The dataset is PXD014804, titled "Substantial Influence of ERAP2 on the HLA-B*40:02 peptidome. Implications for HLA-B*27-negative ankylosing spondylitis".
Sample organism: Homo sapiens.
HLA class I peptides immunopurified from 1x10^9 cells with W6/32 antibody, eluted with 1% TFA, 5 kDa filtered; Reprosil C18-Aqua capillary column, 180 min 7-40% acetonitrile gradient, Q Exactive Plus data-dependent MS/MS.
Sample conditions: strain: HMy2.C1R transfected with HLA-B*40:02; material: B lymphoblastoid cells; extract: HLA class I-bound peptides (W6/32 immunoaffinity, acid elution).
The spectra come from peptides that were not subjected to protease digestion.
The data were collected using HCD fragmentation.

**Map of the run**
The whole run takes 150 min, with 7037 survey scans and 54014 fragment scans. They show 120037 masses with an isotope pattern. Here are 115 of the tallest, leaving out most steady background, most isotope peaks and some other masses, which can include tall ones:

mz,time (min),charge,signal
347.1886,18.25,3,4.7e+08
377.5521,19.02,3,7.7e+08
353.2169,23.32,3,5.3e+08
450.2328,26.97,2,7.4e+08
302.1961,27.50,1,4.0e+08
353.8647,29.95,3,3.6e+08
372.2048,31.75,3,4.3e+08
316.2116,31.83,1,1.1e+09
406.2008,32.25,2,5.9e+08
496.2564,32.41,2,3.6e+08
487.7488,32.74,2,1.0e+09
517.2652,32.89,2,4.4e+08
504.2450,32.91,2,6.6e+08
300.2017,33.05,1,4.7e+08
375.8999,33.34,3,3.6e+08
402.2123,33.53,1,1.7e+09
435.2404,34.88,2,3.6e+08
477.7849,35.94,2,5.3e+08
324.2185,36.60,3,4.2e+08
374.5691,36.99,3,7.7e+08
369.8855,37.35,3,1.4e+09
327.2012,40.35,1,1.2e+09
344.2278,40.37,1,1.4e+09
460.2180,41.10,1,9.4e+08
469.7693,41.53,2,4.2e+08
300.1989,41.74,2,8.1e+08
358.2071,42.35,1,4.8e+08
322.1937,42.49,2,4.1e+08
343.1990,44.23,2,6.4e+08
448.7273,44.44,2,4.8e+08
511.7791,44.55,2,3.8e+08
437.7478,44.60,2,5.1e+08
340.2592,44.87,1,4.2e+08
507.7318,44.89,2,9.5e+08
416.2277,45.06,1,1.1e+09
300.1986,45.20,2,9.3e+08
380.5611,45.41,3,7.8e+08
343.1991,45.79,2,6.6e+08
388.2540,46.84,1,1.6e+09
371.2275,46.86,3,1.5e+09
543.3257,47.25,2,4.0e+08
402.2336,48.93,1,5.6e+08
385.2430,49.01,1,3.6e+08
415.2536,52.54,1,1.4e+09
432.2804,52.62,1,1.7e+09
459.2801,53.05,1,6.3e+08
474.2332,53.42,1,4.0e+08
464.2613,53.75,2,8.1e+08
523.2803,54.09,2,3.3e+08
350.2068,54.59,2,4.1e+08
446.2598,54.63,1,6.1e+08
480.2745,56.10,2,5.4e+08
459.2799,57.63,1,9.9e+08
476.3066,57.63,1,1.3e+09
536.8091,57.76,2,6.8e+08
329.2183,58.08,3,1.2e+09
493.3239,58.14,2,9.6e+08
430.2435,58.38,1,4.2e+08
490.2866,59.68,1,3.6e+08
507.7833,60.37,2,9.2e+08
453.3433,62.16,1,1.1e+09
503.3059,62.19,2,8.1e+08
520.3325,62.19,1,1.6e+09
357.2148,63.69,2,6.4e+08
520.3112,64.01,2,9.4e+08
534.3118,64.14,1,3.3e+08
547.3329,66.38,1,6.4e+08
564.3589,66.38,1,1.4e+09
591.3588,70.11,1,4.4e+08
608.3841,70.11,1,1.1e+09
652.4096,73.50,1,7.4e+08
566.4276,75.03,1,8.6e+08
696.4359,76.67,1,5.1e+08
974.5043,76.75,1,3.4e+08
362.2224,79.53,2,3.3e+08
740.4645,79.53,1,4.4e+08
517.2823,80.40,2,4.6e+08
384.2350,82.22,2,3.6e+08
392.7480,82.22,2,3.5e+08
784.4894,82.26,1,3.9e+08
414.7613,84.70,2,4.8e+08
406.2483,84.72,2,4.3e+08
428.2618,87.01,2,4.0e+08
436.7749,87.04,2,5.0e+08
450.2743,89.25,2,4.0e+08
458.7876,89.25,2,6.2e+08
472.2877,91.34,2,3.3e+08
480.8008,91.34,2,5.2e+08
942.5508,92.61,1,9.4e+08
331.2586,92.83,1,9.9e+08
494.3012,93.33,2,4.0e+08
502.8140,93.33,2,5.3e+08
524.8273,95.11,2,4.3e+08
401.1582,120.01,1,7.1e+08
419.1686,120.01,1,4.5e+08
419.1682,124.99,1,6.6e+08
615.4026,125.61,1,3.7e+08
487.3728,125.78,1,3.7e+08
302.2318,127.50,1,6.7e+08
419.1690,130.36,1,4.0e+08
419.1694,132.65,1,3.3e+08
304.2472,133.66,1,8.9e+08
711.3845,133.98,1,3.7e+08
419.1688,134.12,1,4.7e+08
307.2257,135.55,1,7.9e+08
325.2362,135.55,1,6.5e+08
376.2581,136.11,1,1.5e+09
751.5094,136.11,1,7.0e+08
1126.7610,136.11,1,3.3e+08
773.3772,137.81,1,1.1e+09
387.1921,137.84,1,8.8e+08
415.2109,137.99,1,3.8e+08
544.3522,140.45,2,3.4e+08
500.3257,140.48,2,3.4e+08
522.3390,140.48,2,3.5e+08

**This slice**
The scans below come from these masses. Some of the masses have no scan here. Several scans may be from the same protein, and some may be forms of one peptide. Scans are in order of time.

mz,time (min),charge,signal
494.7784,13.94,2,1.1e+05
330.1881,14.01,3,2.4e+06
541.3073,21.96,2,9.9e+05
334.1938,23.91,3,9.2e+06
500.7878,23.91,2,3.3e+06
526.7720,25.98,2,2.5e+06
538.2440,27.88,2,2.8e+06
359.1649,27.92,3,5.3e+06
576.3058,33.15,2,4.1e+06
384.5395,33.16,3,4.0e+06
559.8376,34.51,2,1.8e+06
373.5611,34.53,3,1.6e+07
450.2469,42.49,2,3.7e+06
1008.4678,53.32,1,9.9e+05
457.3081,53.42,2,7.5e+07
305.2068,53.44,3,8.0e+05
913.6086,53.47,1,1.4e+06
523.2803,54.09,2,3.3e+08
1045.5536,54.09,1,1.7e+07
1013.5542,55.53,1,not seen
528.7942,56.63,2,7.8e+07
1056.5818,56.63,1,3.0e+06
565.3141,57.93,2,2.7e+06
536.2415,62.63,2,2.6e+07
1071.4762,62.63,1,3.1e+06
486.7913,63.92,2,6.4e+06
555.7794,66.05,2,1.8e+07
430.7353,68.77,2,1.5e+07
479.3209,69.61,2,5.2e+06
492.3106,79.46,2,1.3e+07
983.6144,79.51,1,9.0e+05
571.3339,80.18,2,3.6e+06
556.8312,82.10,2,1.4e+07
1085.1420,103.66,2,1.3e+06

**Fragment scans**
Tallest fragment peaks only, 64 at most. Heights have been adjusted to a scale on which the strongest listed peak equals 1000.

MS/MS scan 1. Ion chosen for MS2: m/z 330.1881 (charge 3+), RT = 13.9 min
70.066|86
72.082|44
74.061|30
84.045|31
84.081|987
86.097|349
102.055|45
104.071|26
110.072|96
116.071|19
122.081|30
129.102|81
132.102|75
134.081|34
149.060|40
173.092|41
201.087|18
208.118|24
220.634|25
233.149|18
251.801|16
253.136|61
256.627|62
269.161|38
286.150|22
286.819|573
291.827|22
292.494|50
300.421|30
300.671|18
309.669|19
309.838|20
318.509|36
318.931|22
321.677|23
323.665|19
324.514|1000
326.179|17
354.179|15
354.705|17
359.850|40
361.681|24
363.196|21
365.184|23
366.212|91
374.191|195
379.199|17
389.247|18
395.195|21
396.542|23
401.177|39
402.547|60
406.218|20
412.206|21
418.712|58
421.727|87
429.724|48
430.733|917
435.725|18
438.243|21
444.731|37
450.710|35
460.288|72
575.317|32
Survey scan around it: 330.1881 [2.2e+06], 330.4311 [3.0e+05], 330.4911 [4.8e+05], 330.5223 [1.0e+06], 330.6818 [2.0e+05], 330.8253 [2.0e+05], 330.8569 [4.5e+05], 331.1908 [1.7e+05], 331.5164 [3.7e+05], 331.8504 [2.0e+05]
Peak annotations: y1+ 132.102, y2+ 233.149, y3+ 389.247, y4+ 460.288, y5+ 575.317, y6++ 366.212, y7++ 430.733, y7-H2O++ 421.727, b4-NH3++ 256.627, prec-NH3+++ 324.514, ER internal 286.150, ERD internal 401.177, imm. T 74.061, imm. E-H2O 84.045, imm. K-NH3 84.081, imm. L/I 86.097, imm. E 102.055
Proposed peptide: KERDARTL 99%
From: Nucleolin (NCL, P19338)

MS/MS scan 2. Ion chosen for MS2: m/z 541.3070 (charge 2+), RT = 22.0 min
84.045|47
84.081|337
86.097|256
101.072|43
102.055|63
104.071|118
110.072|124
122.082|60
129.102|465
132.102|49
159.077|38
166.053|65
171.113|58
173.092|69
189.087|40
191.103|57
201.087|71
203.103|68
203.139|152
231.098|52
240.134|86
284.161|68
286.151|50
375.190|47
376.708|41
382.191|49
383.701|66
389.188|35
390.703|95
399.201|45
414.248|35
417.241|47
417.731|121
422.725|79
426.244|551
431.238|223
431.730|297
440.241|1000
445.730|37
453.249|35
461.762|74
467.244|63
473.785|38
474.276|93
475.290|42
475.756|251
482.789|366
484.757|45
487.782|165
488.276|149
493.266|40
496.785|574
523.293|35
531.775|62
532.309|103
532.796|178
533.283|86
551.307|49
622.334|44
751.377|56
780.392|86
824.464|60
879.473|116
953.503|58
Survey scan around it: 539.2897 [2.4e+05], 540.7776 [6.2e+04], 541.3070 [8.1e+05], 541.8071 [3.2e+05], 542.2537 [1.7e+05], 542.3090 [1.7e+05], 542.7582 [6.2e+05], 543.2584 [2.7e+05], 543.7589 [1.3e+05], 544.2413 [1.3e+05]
Peak annotations: y1+ 132.102, y2+ 203.139, y5++ 284.161, y7+ 824.464, y8+ 953.503, b6+ 780.392, b6++ 390.703, b7+ 879.473, b7++ 440.241, b8++ 475.756, b2-H2O+ 240.134, b6-NH3++ 382.191, b7-H2O++ 431.238, b7-NH3++ 431.730, b8-NH3++ 467.244, prec-NH3++ 532.796, imm. E-H2O 84.045, imm. K-NH3 84.081, imm. L/I 86.097, imm. Q 101.072, imm. E 102.055, imm. H 110.072
Proposed peptide: KEKEQHVAL 90%
From: Cyclin-dependent kinase 13 (CDK13, Q14004)

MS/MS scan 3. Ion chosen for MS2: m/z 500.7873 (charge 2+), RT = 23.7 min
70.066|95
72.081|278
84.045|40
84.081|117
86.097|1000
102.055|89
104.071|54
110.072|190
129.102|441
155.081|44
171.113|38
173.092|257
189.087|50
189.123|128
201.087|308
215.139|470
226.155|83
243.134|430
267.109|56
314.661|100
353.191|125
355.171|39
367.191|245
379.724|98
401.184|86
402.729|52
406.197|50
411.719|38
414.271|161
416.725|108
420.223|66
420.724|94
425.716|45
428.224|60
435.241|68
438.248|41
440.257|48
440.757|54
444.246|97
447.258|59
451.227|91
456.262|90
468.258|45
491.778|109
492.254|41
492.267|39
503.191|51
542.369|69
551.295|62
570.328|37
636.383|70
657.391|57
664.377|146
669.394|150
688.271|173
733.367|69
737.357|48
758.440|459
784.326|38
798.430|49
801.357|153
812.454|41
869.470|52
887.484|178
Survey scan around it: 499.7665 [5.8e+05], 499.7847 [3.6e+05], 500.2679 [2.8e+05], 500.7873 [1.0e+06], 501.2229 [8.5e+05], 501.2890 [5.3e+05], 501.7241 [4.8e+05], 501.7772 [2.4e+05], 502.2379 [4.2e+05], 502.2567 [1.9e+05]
Peak annotations: y2+ 189.123, y4+ 414.271, y5+ 542.369, y6+ 657.391, y7+ 758.440, y7++ 379.724, y8+ 887.484, y8++ 444.246, b2+ 243.134, b7+ 812.454, b8++ 456.262, y2-H2O+ 171.113, y8-H2O+ 869.470, y8-H2O++ 435.241, b8-H2O++ 447.258, a2+ 215.139, prec-H2O++ 491.778, KP internal 226.155, imm. P 70.066, imm. V 72.081, imm. E-H2O 84.045, imm. K-NH3 84.081, imm. L/I 86.097, imm. E 102.055
Proposed peptide: IETDKPKVA 99%
From: Coatomer subunit delta (ARCN1, P48444)

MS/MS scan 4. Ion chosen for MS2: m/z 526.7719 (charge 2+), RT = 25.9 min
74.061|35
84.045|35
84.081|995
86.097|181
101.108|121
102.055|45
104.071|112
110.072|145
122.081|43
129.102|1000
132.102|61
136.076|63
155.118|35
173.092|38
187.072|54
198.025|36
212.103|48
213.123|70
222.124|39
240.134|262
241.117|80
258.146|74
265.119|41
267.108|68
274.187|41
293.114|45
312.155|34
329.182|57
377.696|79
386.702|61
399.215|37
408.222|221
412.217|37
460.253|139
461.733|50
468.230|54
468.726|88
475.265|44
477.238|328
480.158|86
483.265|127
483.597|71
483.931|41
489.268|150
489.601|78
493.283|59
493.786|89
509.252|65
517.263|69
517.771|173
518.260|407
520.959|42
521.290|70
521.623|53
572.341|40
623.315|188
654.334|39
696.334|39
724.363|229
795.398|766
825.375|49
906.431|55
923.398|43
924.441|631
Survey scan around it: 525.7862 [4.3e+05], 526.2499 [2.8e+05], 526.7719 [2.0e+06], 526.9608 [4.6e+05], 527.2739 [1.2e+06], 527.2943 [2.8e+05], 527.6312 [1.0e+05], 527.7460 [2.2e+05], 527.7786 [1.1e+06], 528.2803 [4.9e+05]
Peak annotations: y2+ 274.187, y4+ 460.253, y5+ 623.315, y6+ 724.363, y7+ 795.398, y8+ 924.441, b2+ 258.146, b3+ 329.182, b8++ 468.230, y8-H2O+ 906.431, b2-H2O+ 240.134, b2-NH3+ 241.117, b4-H2O+ 412.217, a1+ 101.108, prec-H2O++ 517.771, prec-NH3++ 518.260, imm. T 74.061, imm. E-H2O 84.045, imm. K-NH3 84.081, imm. E 102.055, imm. Y 136.076
Proposed peptide: KEATYGERV 99%
From: Ribonucleoside-diphosphate reductase subunit M2 (RRM2, P31350)

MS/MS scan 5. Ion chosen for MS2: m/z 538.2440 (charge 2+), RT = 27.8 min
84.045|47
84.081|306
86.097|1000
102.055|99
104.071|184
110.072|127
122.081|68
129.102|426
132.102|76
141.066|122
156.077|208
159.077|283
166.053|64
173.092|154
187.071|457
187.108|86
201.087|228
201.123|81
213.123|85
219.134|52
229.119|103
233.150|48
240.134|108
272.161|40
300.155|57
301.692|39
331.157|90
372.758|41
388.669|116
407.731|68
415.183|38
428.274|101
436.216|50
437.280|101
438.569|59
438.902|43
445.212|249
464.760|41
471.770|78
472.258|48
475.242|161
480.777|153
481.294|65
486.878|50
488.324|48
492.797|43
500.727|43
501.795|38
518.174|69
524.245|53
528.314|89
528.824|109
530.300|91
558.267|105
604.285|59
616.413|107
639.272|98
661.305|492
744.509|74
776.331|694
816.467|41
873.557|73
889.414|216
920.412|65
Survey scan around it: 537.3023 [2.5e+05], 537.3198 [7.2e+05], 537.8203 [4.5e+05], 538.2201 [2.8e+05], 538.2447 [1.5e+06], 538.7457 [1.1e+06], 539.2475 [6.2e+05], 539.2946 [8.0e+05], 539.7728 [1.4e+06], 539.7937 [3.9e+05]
Peak annotations: y1+ 156.077, y3+ 475.242, y4+ 604.285, y5+ 661.305, y5++ 331.157, y6+ 776.331, y6++ 388.669, y7+ 889.414, y7++ 445.212, b2+ 187.071, b3+ 300.155, b4+ 415.183, b8+ 920.412, y8-H2O++ 500.727, a2+ 159.077, a3+ 272.161, ID-CO internal 201.123, ID internal 229.119, imm. E-H2O 84.045, imm. L/I 86.097, imm. E 102.055, imm. H 110.072
Proposed peptide: GEIDGEYRH 99%
From: Coatomer subunit delta (ARCN1, P48444)

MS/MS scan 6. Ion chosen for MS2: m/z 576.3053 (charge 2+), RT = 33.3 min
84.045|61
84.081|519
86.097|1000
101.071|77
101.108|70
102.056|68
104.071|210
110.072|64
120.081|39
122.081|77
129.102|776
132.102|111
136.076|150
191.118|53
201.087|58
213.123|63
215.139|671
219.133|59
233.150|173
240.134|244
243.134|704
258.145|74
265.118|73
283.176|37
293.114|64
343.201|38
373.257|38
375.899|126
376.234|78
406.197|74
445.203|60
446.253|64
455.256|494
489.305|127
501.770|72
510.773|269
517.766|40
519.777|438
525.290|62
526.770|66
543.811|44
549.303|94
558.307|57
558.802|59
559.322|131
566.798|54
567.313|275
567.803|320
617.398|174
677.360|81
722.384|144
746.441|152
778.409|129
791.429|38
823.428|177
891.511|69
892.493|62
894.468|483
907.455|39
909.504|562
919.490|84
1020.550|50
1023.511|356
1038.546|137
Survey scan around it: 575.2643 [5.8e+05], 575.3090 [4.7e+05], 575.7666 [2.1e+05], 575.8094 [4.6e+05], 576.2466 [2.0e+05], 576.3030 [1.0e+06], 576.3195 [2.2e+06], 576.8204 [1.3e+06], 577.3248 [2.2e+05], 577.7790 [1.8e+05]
Relative to scan 4, the neutral mass is about 99.07 Da heavier. Recurring here: scan 4's b2+. Moved by the same mass, divided by the ion's charge: that scan's b8++ to 517.766 (b9++ here), y2+ to 373.257 (y3+ here), y4+ to 559.322 (y5+ here), y5+ to 722.384 (y6+ here), y6+ to 823.428 (y7+ here).
Peak annotations: y3+ 373.257, y5+ 559.322, y6+ 722.384, y7+ 823.428, y8+ 894.468, y9+ 1023.511, b2+ 258.145, b9++ 517.766, b2-H2O+ 240.134, a1+ 101.108, imm. E-H2O 84.045, imm. K-NH3 84.081, imm. E 102.056, imm. Y 136.076
Proposed peptide: KEATYGERVV 99%
From: Ribonucleoside-diphosphate reductase subunit M2 (RRM2, P31350)
Further peaks fit a co-eluting peptide: IEYEKKQTL, charge 2, m/z 576.32; its peaks: y1+ 132.102, y2+ 233.150, b2+ 243.134, b3+ 406.197, y4+ 489.305, y5+ 617.398, y6+ 746.441, b6+ 791.429, y7+ 909.504, b7+ 919.490, y8+ 1038.546

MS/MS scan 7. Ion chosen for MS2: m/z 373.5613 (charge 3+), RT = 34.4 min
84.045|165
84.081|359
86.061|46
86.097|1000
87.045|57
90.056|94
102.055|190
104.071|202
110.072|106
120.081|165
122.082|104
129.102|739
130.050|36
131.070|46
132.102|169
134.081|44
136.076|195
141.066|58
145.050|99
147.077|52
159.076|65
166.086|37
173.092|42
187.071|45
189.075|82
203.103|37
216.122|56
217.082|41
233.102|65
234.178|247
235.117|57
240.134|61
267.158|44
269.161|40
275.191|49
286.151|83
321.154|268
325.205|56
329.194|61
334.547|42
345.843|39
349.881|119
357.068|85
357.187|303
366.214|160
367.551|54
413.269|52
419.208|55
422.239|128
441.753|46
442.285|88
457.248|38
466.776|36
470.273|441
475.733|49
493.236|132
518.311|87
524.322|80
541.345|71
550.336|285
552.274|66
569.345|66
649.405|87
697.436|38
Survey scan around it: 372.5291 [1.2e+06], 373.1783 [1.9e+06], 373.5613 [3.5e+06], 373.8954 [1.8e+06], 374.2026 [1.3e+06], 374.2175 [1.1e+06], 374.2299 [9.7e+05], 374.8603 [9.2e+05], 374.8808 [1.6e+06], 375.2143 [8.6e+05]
Peak annotations: y1+ 90.056, y2+ 147.077, y4+ 422.239, y5+ 550.336, y6+ 649.405, y6++ 325.205, b2+ 286.151, b3+ 357.187, b4+ 470.273, b5+ 569.345, b6+ 697.436, b7++ 413.269, y5-NH3++ 267.158, a3+ 329.194, a5+ 541.345, imm. E-H2O 84.045, imm. K-NH3 84.081, imm. L/I 86.097, imm. E 102.055, imm. F 120.081
Proposed peptide: REALVKKFGA 99%
From: Telomeric repeat-binding factor 2-interacting protein 1 (TERF2IP, Q9NYB0)

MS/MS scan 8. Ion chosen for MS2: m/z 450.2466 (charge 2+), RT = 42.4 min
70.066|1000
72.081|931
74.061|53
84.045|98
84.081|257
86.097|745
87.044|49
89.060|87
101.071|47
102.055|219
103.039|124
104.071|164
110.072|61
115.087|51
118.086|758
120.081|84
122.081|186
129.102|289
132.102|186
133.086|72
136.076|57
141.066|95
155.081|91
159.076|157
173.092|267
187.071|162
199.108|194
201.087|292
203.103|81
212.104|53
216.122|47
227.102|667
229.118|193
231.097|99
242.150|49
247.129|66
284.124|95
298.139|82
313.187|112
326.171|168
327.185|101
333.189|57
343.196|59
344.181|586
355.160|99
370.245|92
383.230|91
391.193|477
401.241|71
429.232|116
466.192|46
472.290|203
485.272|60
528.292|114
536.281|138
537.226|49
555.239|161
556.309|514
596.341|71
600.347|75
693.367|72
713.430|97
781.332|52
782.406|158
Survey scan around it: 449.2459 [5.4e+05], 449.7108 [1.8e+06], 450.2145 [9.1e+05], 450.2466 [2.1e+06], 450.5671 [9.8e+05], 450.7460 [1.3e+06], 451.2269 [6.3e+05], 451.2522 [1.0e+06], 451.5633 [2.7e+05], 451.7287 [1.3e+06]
Peak annotations: y1+ 118.086, y2+ 247.129, y3+ 344.181, b2+ 187.071, b5+ 485.272, b6+ 556.309, b7++ 327.185, b8+ 782.406, y2-H2O+ 229.118, y3-H2O+ 326.171, b3-NH3+ 298.139, b4-NH3+ 355.160, a2+ 159.076, PE-CO internal 199.108, PE internal 227.102, GLA internal 242.150, KGLA internal 370.245, imm. P 70.066, imm. V 72.081, imm. E-H2O 84.045, imm. K-NH3 84.081, imm. L/I 86.097, imm. E 102.055
Proposed peptide: GEKGLAPEV 99%
From: Histidine--tRNA ligase, cytoplasmic (HARS1, P12081)

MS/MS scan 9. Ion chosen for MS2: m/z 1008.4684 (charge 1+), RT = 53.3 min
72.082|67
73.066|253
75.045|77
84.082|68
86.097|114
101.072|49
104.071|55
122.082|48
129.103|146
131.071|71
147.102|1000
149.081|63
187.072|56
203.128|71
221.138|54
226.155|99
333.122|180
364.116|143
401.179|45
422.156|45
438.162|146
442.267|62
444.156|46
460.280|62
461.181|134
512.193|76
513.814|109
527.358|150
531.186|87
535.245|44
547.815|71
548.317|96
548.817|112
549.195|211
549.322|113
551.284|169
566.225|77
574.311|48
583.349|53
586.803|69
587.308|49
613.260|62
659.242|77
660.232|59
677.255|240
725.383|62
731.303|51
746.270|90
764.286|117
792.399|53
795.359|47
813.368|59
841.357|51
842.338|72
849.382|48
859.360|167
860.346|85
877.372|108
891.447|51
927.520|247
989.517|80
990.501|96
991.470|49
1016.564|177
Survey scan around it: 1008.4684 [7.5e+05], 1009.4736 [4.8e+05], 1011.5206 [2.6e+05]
Peak annotations: y4+ 460.280, y7+ 792.399, b3+ 364.116, b5+ 549.195, b6+ 677.255, b7+ 764.286, b8+ 877.372, y4-H2O+ 442.267, b5-H2O+ 531.186, b6-CH4SO+ 613.260, b6-H2O+ 659.242, b6-NH3+ 660.232, b7-H2O+ 746.270, b8-CH4SO+ 813.368, b8-H2O+ 859.360, b8-NH3+ 860.346, M(ox)GQ internal 333.122, GQQS internal 401.179, M(ox)GQQ internal 461.181, imm. L/I 86.097, imm. Q 101.072
Proposed peptide: SEM(ox)GQQSLL 99%
From: Splicing factor 3A subunit 2 (SF3A2, Q15428)

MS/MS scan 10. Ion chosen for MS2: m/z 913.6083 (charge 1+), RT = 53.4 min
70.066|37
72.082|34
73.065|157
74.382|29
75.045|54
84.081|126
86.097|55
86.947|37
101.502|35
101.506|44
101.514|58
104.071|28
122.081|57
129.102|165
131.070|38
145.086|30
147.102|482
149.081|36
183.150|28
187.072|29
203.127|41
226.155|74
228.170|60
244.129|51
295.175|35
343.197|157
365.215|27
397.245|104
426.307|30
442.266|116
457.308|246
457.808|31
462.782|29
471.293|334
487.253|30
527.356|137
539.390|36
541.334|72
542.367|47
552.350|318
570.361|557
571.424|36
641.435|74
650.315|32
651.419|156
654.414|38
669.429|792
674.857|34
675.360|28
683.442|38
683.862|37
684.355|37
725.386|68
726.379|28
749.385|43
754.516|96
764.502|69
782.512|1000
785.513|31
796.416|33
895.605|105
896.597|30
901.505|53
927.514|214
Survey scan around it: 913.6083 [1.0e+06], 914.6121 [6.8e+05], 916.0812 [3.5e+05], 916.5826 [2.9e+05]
Peak annotations: y5+ 571.424, y7+ 785.513, b2+ 244.129, b3+ 343.197, b4+ 471.293, b5+ 570.361, b6+ 669.429, b7+ 782.512, b5-H2O+ 552.350, b6-H2O+ 651.419, b7-H2O+ 764.502, a5+ 542.367, a6+ 641.435, a7+ 754.516, prec-H2O+ 895.605, VK internal 228.170, VKVV internal 426.307, DVKV internal 442.266, imm. V 72.082, imm. K-NH3 84.081, imm. L/I 86.097
Proposed peptide: KDVKVVIL 99%
From: Uracil-DNA glycosylase (UNG, P13051)

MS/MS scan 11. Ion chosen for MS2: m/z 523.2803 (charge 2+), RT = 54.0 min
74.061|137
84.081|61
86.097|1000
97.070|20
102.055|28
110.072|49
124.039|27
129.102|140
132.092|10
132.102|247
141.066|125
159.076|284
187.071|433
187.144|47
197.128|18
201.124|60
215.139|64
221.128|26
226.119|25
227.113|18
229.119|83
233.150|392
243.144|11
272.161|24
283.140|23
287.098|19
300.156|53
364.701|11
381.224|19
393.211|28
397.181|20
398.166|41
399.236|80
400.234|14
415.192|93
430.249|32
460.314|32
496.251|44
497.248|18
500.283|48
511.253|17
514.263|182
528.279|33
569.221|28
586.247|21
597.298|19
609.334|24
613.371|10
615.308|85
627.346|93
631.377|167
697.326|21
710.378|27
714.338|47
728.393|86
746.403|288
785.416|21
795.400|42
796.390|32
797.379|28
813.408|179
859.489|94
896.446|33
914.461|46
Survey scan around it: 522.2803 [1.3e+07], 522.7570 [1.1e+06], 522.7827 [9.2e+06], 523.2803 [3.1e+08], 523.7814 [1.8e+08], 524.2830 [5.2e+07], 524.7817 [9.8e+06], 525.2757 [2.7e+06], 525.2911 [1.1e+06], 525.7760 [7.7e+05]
Peak annotations: y1+ 132.102, y2+ 233.150, y4+ 460.314, y6+ 631.377, y7+ 746.403, y8+ 859.489, y8++ 430.249, b2+ 187.071, b3+ 300.156, b6+ 586.247, b7+ 714.338, b8+ 813.408, b9+ 914.461, y2-H2O+ 215.139, y6-H2O+ 613.371, y7-H2O+ 728.393, y7-H2O++ 364.701, b6-NH3+ 569.221, b8-H2O+ 795.400, b8-NH3+ 796.390, b9-H2O+ 896.446, a2+ 159.076, a3+ 272.161, a8+ 785.416, VT internal 201.124, ID internal 229.119, NK internal 243.144, DGN internal 287.098, GNKV internal 399.236, DGNK internal 415.192, imm. T 74.061, imm. K-NH3 84.081, imm. L/I 86.097, imm. E 102.055
Proposed peptide: GEIDGNKVTL 99%
From: Nucleolin (NCL, P19338)

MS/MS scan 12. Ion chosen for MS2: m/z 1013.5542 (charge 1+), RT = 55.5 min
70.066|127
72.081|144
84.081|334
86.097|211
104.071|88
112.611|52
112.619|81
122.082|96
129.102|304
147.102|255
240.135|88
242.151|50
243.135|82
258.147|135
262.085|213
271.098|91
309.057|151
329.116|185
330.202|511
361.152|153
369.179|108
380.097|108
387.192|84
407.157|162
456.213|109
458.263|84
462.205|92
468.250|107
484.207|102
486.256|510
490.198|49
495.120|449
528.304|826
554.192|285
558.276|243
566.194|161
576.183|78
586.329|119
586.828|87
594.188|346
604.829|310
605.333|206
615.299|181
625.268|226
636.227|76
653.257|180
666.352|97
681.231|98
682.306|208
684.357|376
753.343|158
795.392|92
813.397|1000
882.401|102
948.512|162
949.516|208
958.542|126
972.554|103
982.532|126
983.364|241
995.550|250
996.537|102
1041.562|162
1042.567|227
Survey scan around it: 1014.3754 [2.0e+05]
Peak annotations: y3+ 330.202, y5+ 528.304, b2+ 258.147, b3+ 387.192, b4+ 486.256, b6+ 684.357, b4-H2O+ 468.250, b6-H2O+ 666.352, a4+ 458.263, prec-H2O+ 995.550, prec-NH3+ 996.537, imm. P 70.066, imm. V 72.081, imm. K-NH3 84.081, imm. L/I 86.097
Proposed peptide: KEEVPTPTL 99%
From: DENN domain-containing protein 1A (DENND1A, Q8TEH3)

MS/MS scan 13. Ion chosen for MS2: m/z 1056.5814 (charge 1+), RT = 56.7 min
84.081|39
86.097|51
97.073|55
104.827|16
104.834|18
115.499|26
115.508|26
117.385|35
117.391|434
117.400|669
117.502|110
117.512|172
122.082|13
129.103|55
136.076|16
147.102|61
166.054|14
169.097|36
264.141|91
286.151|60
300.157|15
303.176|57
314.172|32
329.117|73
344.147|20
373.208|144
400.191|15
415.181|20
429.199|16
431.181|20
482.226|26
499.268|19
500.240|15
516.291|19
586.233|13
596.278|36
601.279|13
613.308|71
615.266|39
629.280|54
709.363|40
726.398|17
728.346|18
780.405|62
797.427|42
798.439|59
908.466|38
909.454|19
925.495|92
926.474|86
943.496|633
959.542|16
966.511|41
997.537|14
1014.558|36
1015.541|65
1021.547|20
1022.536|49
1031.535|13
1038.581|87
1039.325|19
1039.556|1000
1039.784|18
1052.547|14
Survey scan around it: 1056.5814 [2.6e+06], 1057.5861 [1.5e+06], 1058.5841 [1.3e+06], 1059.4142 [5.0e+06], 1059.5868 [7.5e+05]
Peak annotations: b2+ 286.151, b3+ 400.191, b4+ 499.268, b5+ 613.308, b6+ 726.398, b7+ 797.427, b8+ 925.495, b5-NH3+ 596.278, b6-NH3+ 709.363, b7-NH3+ 780.405, b8-NH3+ 908.466, prec-H2O+ 1038.581, prec-NH3+ 1039.556, imm. L/I 86.097
Proposed peptide: RENVNLAQI 99%
From: Coatomer subunit delta (ARCN1, P48444)

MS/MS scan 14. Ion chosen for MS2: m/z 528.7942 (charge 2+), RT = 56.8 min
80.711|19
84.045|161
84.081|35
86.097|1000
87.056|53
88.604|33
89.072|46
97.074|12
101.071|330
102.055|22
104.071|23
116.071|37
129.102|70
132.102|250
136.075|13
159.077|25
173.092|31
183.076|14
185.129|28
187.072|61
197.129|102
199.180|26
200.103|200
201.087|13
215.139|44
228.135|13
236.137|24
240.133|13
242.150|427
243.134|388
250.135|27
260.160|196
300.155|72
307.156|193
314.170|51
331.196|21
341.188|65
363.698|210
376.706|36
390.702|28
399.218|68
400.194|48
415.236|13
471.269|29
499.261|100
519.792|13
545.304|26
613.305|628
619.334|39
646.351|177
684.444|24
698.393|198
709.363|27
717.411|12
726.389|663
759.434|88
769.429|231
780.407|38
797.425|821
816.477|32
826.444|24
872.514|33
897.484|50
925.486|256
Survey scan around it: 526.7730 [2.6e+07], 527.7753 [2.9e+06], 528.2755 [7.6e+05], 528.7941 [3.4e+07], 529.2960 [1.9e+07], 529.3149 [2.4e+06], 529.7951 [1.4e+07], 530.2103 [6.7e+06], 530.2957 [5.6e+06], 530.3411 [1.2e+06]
Same neutral mass as scan 13, in a different charge state and at about the same time. Recurring here: scan 13's b3+, b4+, b5+, b6+, b7+ and b8+.
Peak annotations: y1+ 132.102, y2+ 260.160, y3+ 331.196, b3+ 400.194, b4+ 499.261, b4++ 250.135, b5+ 613.305, b5++ 307.156, b6+ 726.389, b6++ 363.698, b7+ 797.425, b7++ 399.218, b8+ 925.486, y2-H2O+ 242.150, y2-NH3+ 243.134, y3-NH3+ 314.170, b6-NH3+ 709.363, b7-NH3+ 780.407, b7-NH3++ 390.702, a4+ 471.269, a6+ 698.393, a7+ 769.429, a8+ 897.484, prec-H2O++ 519.792, LA internal 185.129, AQ internal 200.103, NL internal 228.135, imm. E-H2O 84.045, imm. L/I 86.097, imm. N 87.056, imm. Q 101.071, imm. E 102.055
Proposed peptide: RENVNLAQI 99%
From: Coatomer subunit delta (ARCN1, P48444)

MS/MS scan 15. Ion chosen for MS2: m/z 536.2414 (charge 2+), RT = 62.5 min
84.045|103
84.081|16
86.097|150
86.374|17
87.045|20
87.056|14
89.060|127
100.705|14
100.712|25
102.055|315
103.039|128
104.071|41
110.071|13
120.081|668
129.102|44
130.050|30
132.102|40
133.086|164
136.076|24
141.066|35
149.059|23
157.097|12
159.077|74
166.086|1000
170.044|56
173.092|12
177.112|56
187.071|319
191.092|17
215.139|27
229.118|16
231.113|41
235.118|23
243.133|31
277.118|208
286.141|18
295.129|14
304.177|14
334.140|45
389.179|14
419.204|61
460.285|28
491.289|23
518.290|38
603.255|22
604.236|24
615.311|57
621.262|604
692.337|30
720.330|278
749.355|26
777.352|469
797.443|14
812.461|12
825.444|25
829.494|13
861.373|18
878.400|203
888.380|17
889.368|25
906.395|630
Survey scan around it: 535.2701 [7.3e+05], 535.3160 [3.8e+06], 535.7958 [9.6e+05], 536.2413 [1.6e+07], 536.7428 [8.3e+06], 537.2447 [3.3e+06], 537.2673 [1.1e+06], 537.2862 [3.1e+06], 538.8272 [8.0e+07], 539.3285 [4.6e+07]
Peak annotations: y1+ 166.086, y2+ 295.129, b2+ 304.177, b3+ 419.204, b5+ 621.262, b6+ 720.330, b7+ 777.352, b7++ 389.179, b8+ 906.395, y2-H2O+ 277.118, y3-H2O+ 334.140, b5-H2O+ 603.255, b5-NH3+ 604.236, b8-H2O+ 888.380, b8-NH3+ 889.368, a6+ 692.337, a7+ 749.355, a8+ 878.400, VG-CO internal 129.102, VG internal 157.097, GE-CO internal 159.077, GE internal 187.071, VGE internal 286.141, imm. E-H2O 84.045, imm. E 102.055, imm. F 120.081
Proposed peptide: RFDSDVGEF 95%
From: HLA class II histocompatibility antigen, DP beta 1 chain (HLA-DPB1, P04440) (or a close relative)

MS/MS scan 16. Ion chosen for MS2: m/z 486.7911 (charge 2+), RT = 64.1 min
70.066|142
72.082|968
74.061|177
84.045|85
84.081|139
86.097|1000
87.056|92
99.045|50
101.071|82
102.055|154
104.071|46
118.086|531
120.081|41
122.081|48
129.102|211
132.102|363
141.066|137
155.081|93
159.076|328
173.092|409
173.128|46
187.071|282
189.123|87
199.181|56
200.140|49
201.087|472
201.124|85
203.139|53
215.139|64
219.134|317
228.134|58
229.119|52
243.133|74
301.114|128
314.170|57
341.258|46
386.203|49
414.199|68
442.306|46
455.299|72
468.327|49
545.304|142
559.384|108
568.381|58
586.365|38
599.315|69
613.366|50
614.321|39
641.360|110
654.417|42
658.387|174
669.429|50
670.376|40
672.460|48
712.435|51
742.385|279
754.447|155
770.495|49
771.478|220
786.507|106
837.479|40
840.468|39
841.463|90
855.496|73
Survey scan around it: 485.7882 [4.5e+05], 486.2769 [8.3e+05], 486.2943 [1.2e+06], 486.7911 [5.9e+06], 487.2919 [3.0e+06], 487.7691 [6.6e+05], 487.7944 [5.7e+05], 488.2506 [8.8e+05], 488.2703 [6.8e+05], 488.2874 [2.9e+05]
Peak annotations: y1+ 118.086, y2+ 219.134, y5+ 559.384, y6+ 672.460, y7+ 786.507, b2+ 187.071, b3+ 301.114, b4+ 414.199, b6+ 641.360, b7+ 754.447, b8+ 855.496, y2-H2O+ 201.124, b8-H2O+ 837.479, a2+ 159.076, a4+ 386.203, a6+ 613.366, NL-CO internal 200.140, LT internal 215.139, NL internal 228.134, KVLT internal 442.306, NLKV internal 455.299, imm. V 72.082, imm. T 74.061, imm. E-H2O 84.045, imm. K-NH3 84.081, imm. L/I 86.097, imm. N 87.056, imm. E 102.055
Proposed peptide: GENLKVLTV 99%
From: S1 RNA-binding domain-containing protein 1 (SRBD1, Q8N5C6)

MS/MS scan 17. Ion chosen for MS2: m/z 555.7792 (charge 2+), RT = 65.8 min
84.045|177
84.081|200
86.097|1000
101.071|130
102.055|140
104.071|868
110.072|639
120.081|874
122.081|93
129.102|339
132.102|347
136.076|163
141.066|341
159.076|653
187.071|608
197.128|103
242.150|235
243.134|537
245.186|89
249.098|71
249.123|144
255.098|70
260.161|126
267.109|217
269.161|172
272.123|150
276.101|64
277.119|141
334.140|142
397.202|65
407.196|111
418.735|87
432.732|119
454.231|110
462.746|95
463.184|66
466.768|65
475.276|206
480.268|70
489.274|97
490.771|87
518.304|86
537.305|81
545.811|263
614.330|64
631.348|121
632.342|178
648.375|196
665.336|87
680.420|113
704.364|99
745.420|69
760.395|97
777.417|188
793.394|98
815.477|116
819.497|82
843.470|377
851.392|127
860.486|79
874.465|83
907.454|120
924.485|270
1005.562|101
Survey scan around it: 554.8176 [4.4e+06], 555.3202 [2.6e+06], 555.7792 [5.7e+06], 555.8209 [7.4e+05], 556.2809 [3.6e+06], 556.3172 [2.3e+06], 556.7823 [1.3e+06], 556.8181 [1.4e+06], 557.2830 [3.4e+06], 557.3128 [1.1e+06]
Peak annotations: y1+ 132.102, y2+ 260.161, y3+ 407.196, y5+ 648.375, y6+ 777.417, y7+ 924.485, y7++ 462.746, b2+ 187.071, b3+ 334.140, b4+ 463.184, b6+ 704.364, b7+ 851.392, y2-H2O+ 242.150, y2-NH3+ 243.134, y5-NH3+ 631.348, y6-NH3+ 760.395, y7-CH4SO+ 860.486, y7-NH3+ 907.454, y7-NH3++ 454.231, a2+ 159.076, EF-CO internal 249.123, M(ox)Q internal 276.101, EF internal 277.119, imm. E-H2O 84.045, imm. K-NH3 84.081, imm. L/I 86.097, imm. Q 101.071, imm. E 102.055, imm. F 120.081
Proposed peptide: GEFEKIM(ox)QL 99%
From: Deoxyribonuclease TATDN3 (TATDN3, Q17R31)

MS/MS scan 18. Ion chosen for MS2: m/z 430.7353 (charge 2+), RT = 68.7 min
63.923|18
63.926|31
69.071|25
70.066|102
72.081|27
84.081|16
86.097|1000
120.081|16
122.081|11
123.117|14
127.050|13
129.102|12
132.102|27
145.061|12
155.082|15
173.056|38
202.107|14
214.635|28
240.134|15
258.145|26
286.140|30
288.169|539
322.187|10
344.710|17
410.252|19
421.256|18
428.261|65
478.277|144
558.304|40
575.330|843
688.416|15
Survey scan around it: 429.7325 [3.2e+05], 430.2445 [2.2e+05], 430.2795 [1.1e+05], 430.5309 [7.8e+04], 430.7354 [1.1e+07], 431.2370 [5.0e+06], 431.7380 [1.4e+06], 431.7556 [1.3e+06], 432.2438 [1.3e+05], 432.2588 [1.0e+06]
Peak annotations: y2+ 322.187, y3+ 421.256, y4+ 478.277, y5+ 575.330, y5++ 288.169, y6+ 688.416, y6++ 344.710, b2+ 173.056, b3+ 286.140, y5-NH3+ 558.304, a2+ 145.061, a3+ 258.145, PG internal 155.082, PGVR internal 410.252, imm. P 70.066, imm. V 72.081, imm. L/I 86.097, imm. F 120.081
Proposed peptide: GDIPGVRF 99%
From: Small ribosomal subunit protein uS12 (RPS23, P62266)

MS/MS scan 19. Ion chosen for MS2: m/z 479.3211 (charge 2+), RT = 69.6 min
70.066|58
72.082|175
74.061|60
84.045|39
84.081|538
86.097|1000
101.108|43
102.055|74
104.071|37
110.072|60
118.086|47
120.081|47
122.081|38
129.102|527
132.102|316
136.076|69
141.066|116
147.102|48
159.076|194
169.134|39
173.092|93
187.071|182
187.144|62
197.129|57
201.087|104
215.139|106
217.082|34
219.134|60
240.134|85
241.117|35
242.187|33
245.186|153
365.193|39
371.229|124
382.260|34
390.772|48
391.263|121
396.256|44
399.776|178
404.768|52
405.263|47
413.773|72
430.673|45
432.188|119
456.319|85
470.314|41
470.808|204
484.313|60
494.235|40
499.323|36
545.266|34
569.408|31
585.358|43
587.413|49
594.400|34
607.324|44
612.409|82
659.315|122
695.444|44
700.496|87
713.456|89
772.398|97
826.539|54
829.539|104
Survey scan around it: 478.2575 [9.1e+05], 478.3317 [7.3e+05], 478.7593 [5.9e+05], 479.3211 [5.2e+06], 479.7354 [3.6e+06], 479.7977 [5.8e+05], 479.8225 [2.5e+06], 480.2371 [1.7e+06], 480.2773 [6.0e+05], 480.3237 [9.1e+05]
Peak annotations: y1+ 132.102, y2+ 245.186, y5+ 587.413, y6+ 700.496, y7+ 829.539, b3+ 371.229, b4+ 499.323, b5+ 612.409, b6+ 713.456, b7+ 826.539, b7++ 413.773, y5-H2O+ 569.408, b2-H2O+ 240.134, b2-NH3+ 241.117, b5-H2O+ 594.400, b6-H2O+ 695.444, b7-H2O++ 404.768, b7-NH3++ 405.263, a1+ 101.108, prec-H2O++ 470.314, prec-NH3++ 470.808, LT-CO internal 187.144, LT-H2O internal 197.129, LT internal 215.139, IK internal 242.187, IKLT internal 456.319, EIKL internal 484.313, imm. T 74.061, imm. E-H2O 84.045, imm. K-NH3 84.081, imm. L/I 86.097, imm. E 102.055
Proposed peptide: KEIKLTLL 99%
From: Zinc finger CCCH domain-containing protein 18 (ZC3H18, Q86VM9)

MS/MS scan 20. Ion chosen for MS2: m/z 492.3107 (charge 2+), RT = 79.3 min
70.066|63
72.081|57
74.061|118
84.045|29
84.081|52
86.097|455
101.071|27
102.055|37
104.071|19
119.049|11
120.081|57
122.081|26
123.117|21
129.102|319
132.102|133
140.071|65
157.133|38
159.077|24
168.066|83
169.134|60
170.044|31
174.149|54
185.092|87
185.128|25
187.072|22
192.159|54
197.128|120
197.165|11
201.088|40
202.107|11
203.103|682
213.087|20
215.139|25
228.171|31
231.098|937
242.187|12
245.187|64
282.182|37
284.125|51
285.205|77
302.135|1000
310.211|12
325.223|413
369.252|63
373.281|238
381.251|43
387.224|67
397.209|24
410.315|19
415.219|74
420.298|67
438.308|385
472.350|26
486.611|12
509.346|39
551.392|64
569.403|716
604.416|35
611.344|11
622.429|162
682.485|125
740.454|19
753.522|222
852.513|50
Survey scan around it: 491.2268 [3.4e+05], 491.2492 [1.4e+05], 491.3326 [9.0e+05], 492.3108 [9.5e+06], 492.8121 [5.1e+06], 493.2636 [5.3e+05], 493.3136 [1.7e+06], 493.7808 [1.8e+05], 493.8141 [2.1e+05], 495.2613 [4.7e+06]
Peak annotations: y1+ 132.102, y2+ 245.187, y3+ 373.281, y4+ 472.350, y5+ 569.403, y5++ 285.205, y6+ 682.485, y7+ 753.522, b2+ 231.098, b3+ 302.135, b4+ 415.219, b6+ 611.344, b8+ 852.513, b2-H2O+ 213.087, b3-H2O+ 284.125, b4-H2O+ 397.209, a1+ 74.061, a2+ 203.103, a4+ 387.224, AL-CO internal 157.133, PV-CO internal 169.134, AL internal 185.128, PV internal 197.128, EA internal 201.088, VK internal 228.171, KL internal 242.187, ALP internal 282.182, LPV internal 310.211, PVK internal 325.223, ALPV internal 381.251, LPVK internal 438.308, imm. P 70.066, imm. V 72.081, imm. E-H2O 84.045, imm. K-NH3 84.081, imm. L/I 86.097, imm. E 102.055
Proposed peptide: TEALPVKLI 99%
From: Ribonucleoside-diphosphate reductase subunit M2 (RRM2, P31350)

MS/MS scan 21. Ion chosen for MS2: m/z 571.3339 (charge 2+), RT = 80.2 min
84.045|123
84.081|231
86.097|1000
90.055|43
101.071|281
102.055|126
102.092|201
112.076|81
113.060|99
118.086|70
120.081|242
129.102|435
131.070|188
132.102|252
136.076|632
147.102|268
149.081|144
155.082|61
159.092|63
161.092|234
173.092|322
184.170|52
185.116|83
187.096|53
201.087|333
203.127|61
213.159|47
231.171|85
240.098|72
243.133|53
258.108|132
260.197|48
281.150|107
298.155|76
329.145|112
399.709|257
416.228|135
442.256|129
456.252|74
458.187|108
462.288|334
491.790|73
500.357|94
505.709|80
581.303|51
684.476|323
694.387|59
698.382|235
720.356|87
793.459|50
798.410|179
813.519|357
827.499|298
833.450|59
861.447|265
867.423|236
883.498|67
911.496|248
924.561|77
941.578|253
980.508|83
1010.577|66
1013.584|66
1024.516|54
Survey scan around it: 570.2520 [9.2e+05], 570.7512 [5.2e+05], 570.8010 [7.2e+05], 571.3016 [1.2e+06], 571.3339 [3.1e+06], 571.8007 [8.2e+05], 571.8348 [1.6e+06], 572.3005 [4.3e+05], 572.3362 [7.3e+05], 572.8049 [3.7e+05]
Peak annotations: y1+ 132.102, y2+ 231.171, y4+ 500.357, y6+ 684.476, y7+ 813.519, y8+ 941.578, b2+ 201.087, b3+ 329.145, b4+ 458.187, b7+ 798.410, b7++ 399.709, b8+ 911.496, b8++ 456.252, y2-H2O+ 213.159, y8-H2O++ 462.288, a2+ 173.092, a8+ 883.498, EQ-H2O internal 240.098, EI internal 243.133, EQ internal 258.108, imm. E-H2O 84.045, imm. L/I 86.097, imm. Q 101.071, imm. E 102.055
Proposed peptide: AEQEIARLVL 99%
From: Cyclic AMP-responsive element-binding protein 3 (CREB3, O43889)

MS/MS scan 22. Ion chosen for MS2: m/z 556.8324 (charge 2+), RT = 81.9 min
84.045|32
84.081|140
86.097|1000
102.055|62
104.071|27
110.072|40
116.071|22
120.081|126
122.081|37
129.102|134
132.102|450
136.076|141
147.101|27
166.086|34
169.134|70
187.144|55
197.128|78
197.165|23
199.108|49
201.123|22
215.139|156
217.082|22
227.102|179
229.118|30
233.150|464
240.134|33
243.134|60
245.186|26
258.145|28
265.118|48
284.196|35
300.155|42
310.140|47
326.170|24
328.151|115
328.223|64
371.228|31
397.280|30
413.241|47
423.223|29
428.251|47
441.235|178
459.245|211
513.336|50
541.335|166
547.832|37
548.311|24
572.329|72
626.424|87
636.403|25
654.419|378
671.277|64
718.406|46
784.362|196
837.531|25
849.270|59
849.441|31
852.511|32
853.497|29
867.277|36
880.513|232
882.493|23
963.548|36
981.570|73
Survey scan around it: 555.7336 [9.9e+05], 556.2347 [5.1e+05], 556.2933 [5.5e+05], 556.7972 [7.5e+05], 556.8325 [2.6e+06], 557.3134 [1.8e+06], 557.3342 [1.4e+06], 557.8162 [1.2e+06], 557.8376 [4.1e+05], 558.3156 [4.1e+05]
Peak annotations: y1+ 132.102, y2+ 233.150, y4+ 459.245, y5+ 572.329, b2+ 258.145, b4+ 428.251, b5+ 541.335, b6+ 654.419, b8+ 880.513, b9+ 981.570, y2-H2O+ 215.139, y4-H2O+ 441.235, b2-H2O+ 240.134, b6-H2O+ 636.403, b9-H2O+ 963.548, a5+ 513.336, a6+ 626.424, prec-H2O++ 547.832, PE-CO internal 199.108, PE internal 227.102, GLI internal 284.196, EGL internal 300.155, PET-H2O internal 310.140, PET internal 328.151, GLIL internal 397.280, EGLI internal 413.241, imm. E-H2O 84.045, imm. K-NH3 84.081, imm. L/I 86.097, imm. E 102.055
Proposed peptide: KEGLILPETL 99%
From: Cyclic AMP-responsive element-binding protein 3 (CREB3, O43889)

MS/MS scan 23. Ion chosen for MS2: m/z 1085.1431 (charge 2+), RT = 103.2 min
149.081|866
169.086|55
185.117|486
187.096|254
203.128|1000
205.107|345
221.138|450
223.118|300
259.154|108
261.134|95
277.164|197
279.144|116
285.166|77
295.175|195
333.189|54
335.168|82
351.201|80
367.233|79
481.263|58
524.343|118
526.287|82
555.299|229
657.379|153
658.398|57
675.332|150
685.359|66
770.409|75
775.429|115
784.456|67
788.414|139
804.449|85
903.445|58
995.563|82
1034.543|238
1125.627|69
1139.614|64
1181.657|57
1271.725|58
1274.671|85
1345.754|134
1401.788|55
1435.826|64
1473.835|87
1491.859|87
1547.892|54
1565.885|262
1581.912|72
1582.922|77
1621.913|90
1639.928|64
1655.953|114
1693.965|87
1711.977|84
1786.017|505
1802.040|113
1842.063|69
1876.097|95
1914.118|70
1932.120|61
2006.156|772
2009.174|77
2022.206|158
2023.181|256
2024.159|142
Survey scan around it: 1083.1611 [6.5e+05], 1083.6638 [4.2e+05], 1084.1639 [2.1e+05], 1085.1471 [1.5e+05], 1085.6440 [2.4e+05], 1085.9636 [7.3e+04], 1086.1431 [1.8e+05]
Peak annotations: -
Proposed peptide: unknown

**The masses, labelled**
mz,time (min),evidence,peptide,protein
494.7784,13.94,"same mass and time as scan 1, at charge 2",KERDARTL,NCL
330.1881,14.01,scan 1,KERDARTL,NCL
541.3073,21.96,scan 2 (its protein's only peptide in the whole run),KEKEQHVAL,CDK13 (rests on one peptide)
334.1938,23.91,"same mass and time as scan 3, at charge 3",IETDKPKVA,ARCN1
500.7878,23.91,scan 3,IETDKPKVA,ARCN1
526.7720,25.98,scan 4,KEATYGERV,RRM2
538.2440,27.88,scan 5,GEIDGEYRH,ARCN1
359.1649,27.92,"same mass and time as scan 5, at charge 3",GEIDGEYRH,ARCN1
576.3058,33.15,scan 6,KEATYGERVV,RRM2
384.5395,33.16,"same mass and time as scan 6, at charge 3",KEATYGERVV,RRM2
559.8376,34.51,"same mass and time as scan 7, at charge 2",REALVKKFGA,TERF2IP
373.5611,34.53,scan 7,REALVKKFGA,TERF2IP
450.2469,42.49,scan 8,GEKGLAPEV,HARS1
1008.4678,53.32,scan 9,SEM(ox)GQQSLL,SF3A2
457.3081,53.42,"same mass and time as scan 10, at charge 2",KDVKVVIL,UNG
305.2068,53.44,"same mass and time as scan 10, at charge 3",KDVKVVIL,UNG
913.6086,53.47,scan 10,KDVKVVIL,UNG
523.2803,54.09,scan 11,GEIDGNKVTL,NCL
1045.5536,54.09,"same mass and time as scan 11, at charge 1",GEIDGNKVTL,NCL
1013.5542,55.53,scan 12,KEEVPTPTL,DENND1A
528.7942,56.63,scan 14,RENVNLAQI,ARCN1
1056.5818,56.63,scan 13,RENVNLAQI,ARCN1
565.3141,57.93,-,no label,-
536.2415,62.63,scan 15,RFDSDVGEF,HLA-DPB1 (or a close relative)
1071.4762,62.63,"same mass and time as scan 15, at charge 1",RFDSDVGEF,HLA-DPB1 (or a close relative)
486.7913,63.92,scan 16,GENLKVLTV,SRBD1
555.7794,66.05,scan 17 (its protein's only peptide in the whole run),GEFEKIM(ox)QL,TATDN3 (rests on one peptide)
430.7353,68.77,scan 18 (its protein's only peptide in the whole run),GDIPGVRF,RPS23 (rests on one peptide)
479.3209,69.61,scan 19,KEIKLTLL,ZC3H18
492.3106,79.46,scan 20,TEALPVKLI,RRM2
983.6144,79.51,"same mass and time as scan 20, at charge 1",TEALPVKLI,RRM2
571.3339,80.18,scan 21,AEQEIARLVL,CREB3
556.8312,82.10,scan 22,KEGLILPETL,CREB3
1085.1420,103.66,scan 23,no label,-

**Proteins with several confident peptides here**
- Scans 1 and 11: 2 peptides of Nucleolin (NCL, P19338). These scans cover residues 388-395 and 633-642 of its 710 residues.
- Scans 3, 5, 13 and 14: 3 peptides of Coatomer subunit delta (ARCN1, P48444). These scans cover residues 122-130, 205-213 and 423-431 of its 511 residues.
- Scans 4, 6 and 20: 3 peptides of Ribonucleoside-diphosphate reductase subunit M2 (RRM2, P31350). These scans cover residues 217-226 and 305-313 of its 389 residues.
- Scans 21 and 22: 2 peptides of Cyclic AMP-responsive element-binding protein 3 (CREB3, O43889). These scans cover residues 113-122 and 132-141 of its 371 residues.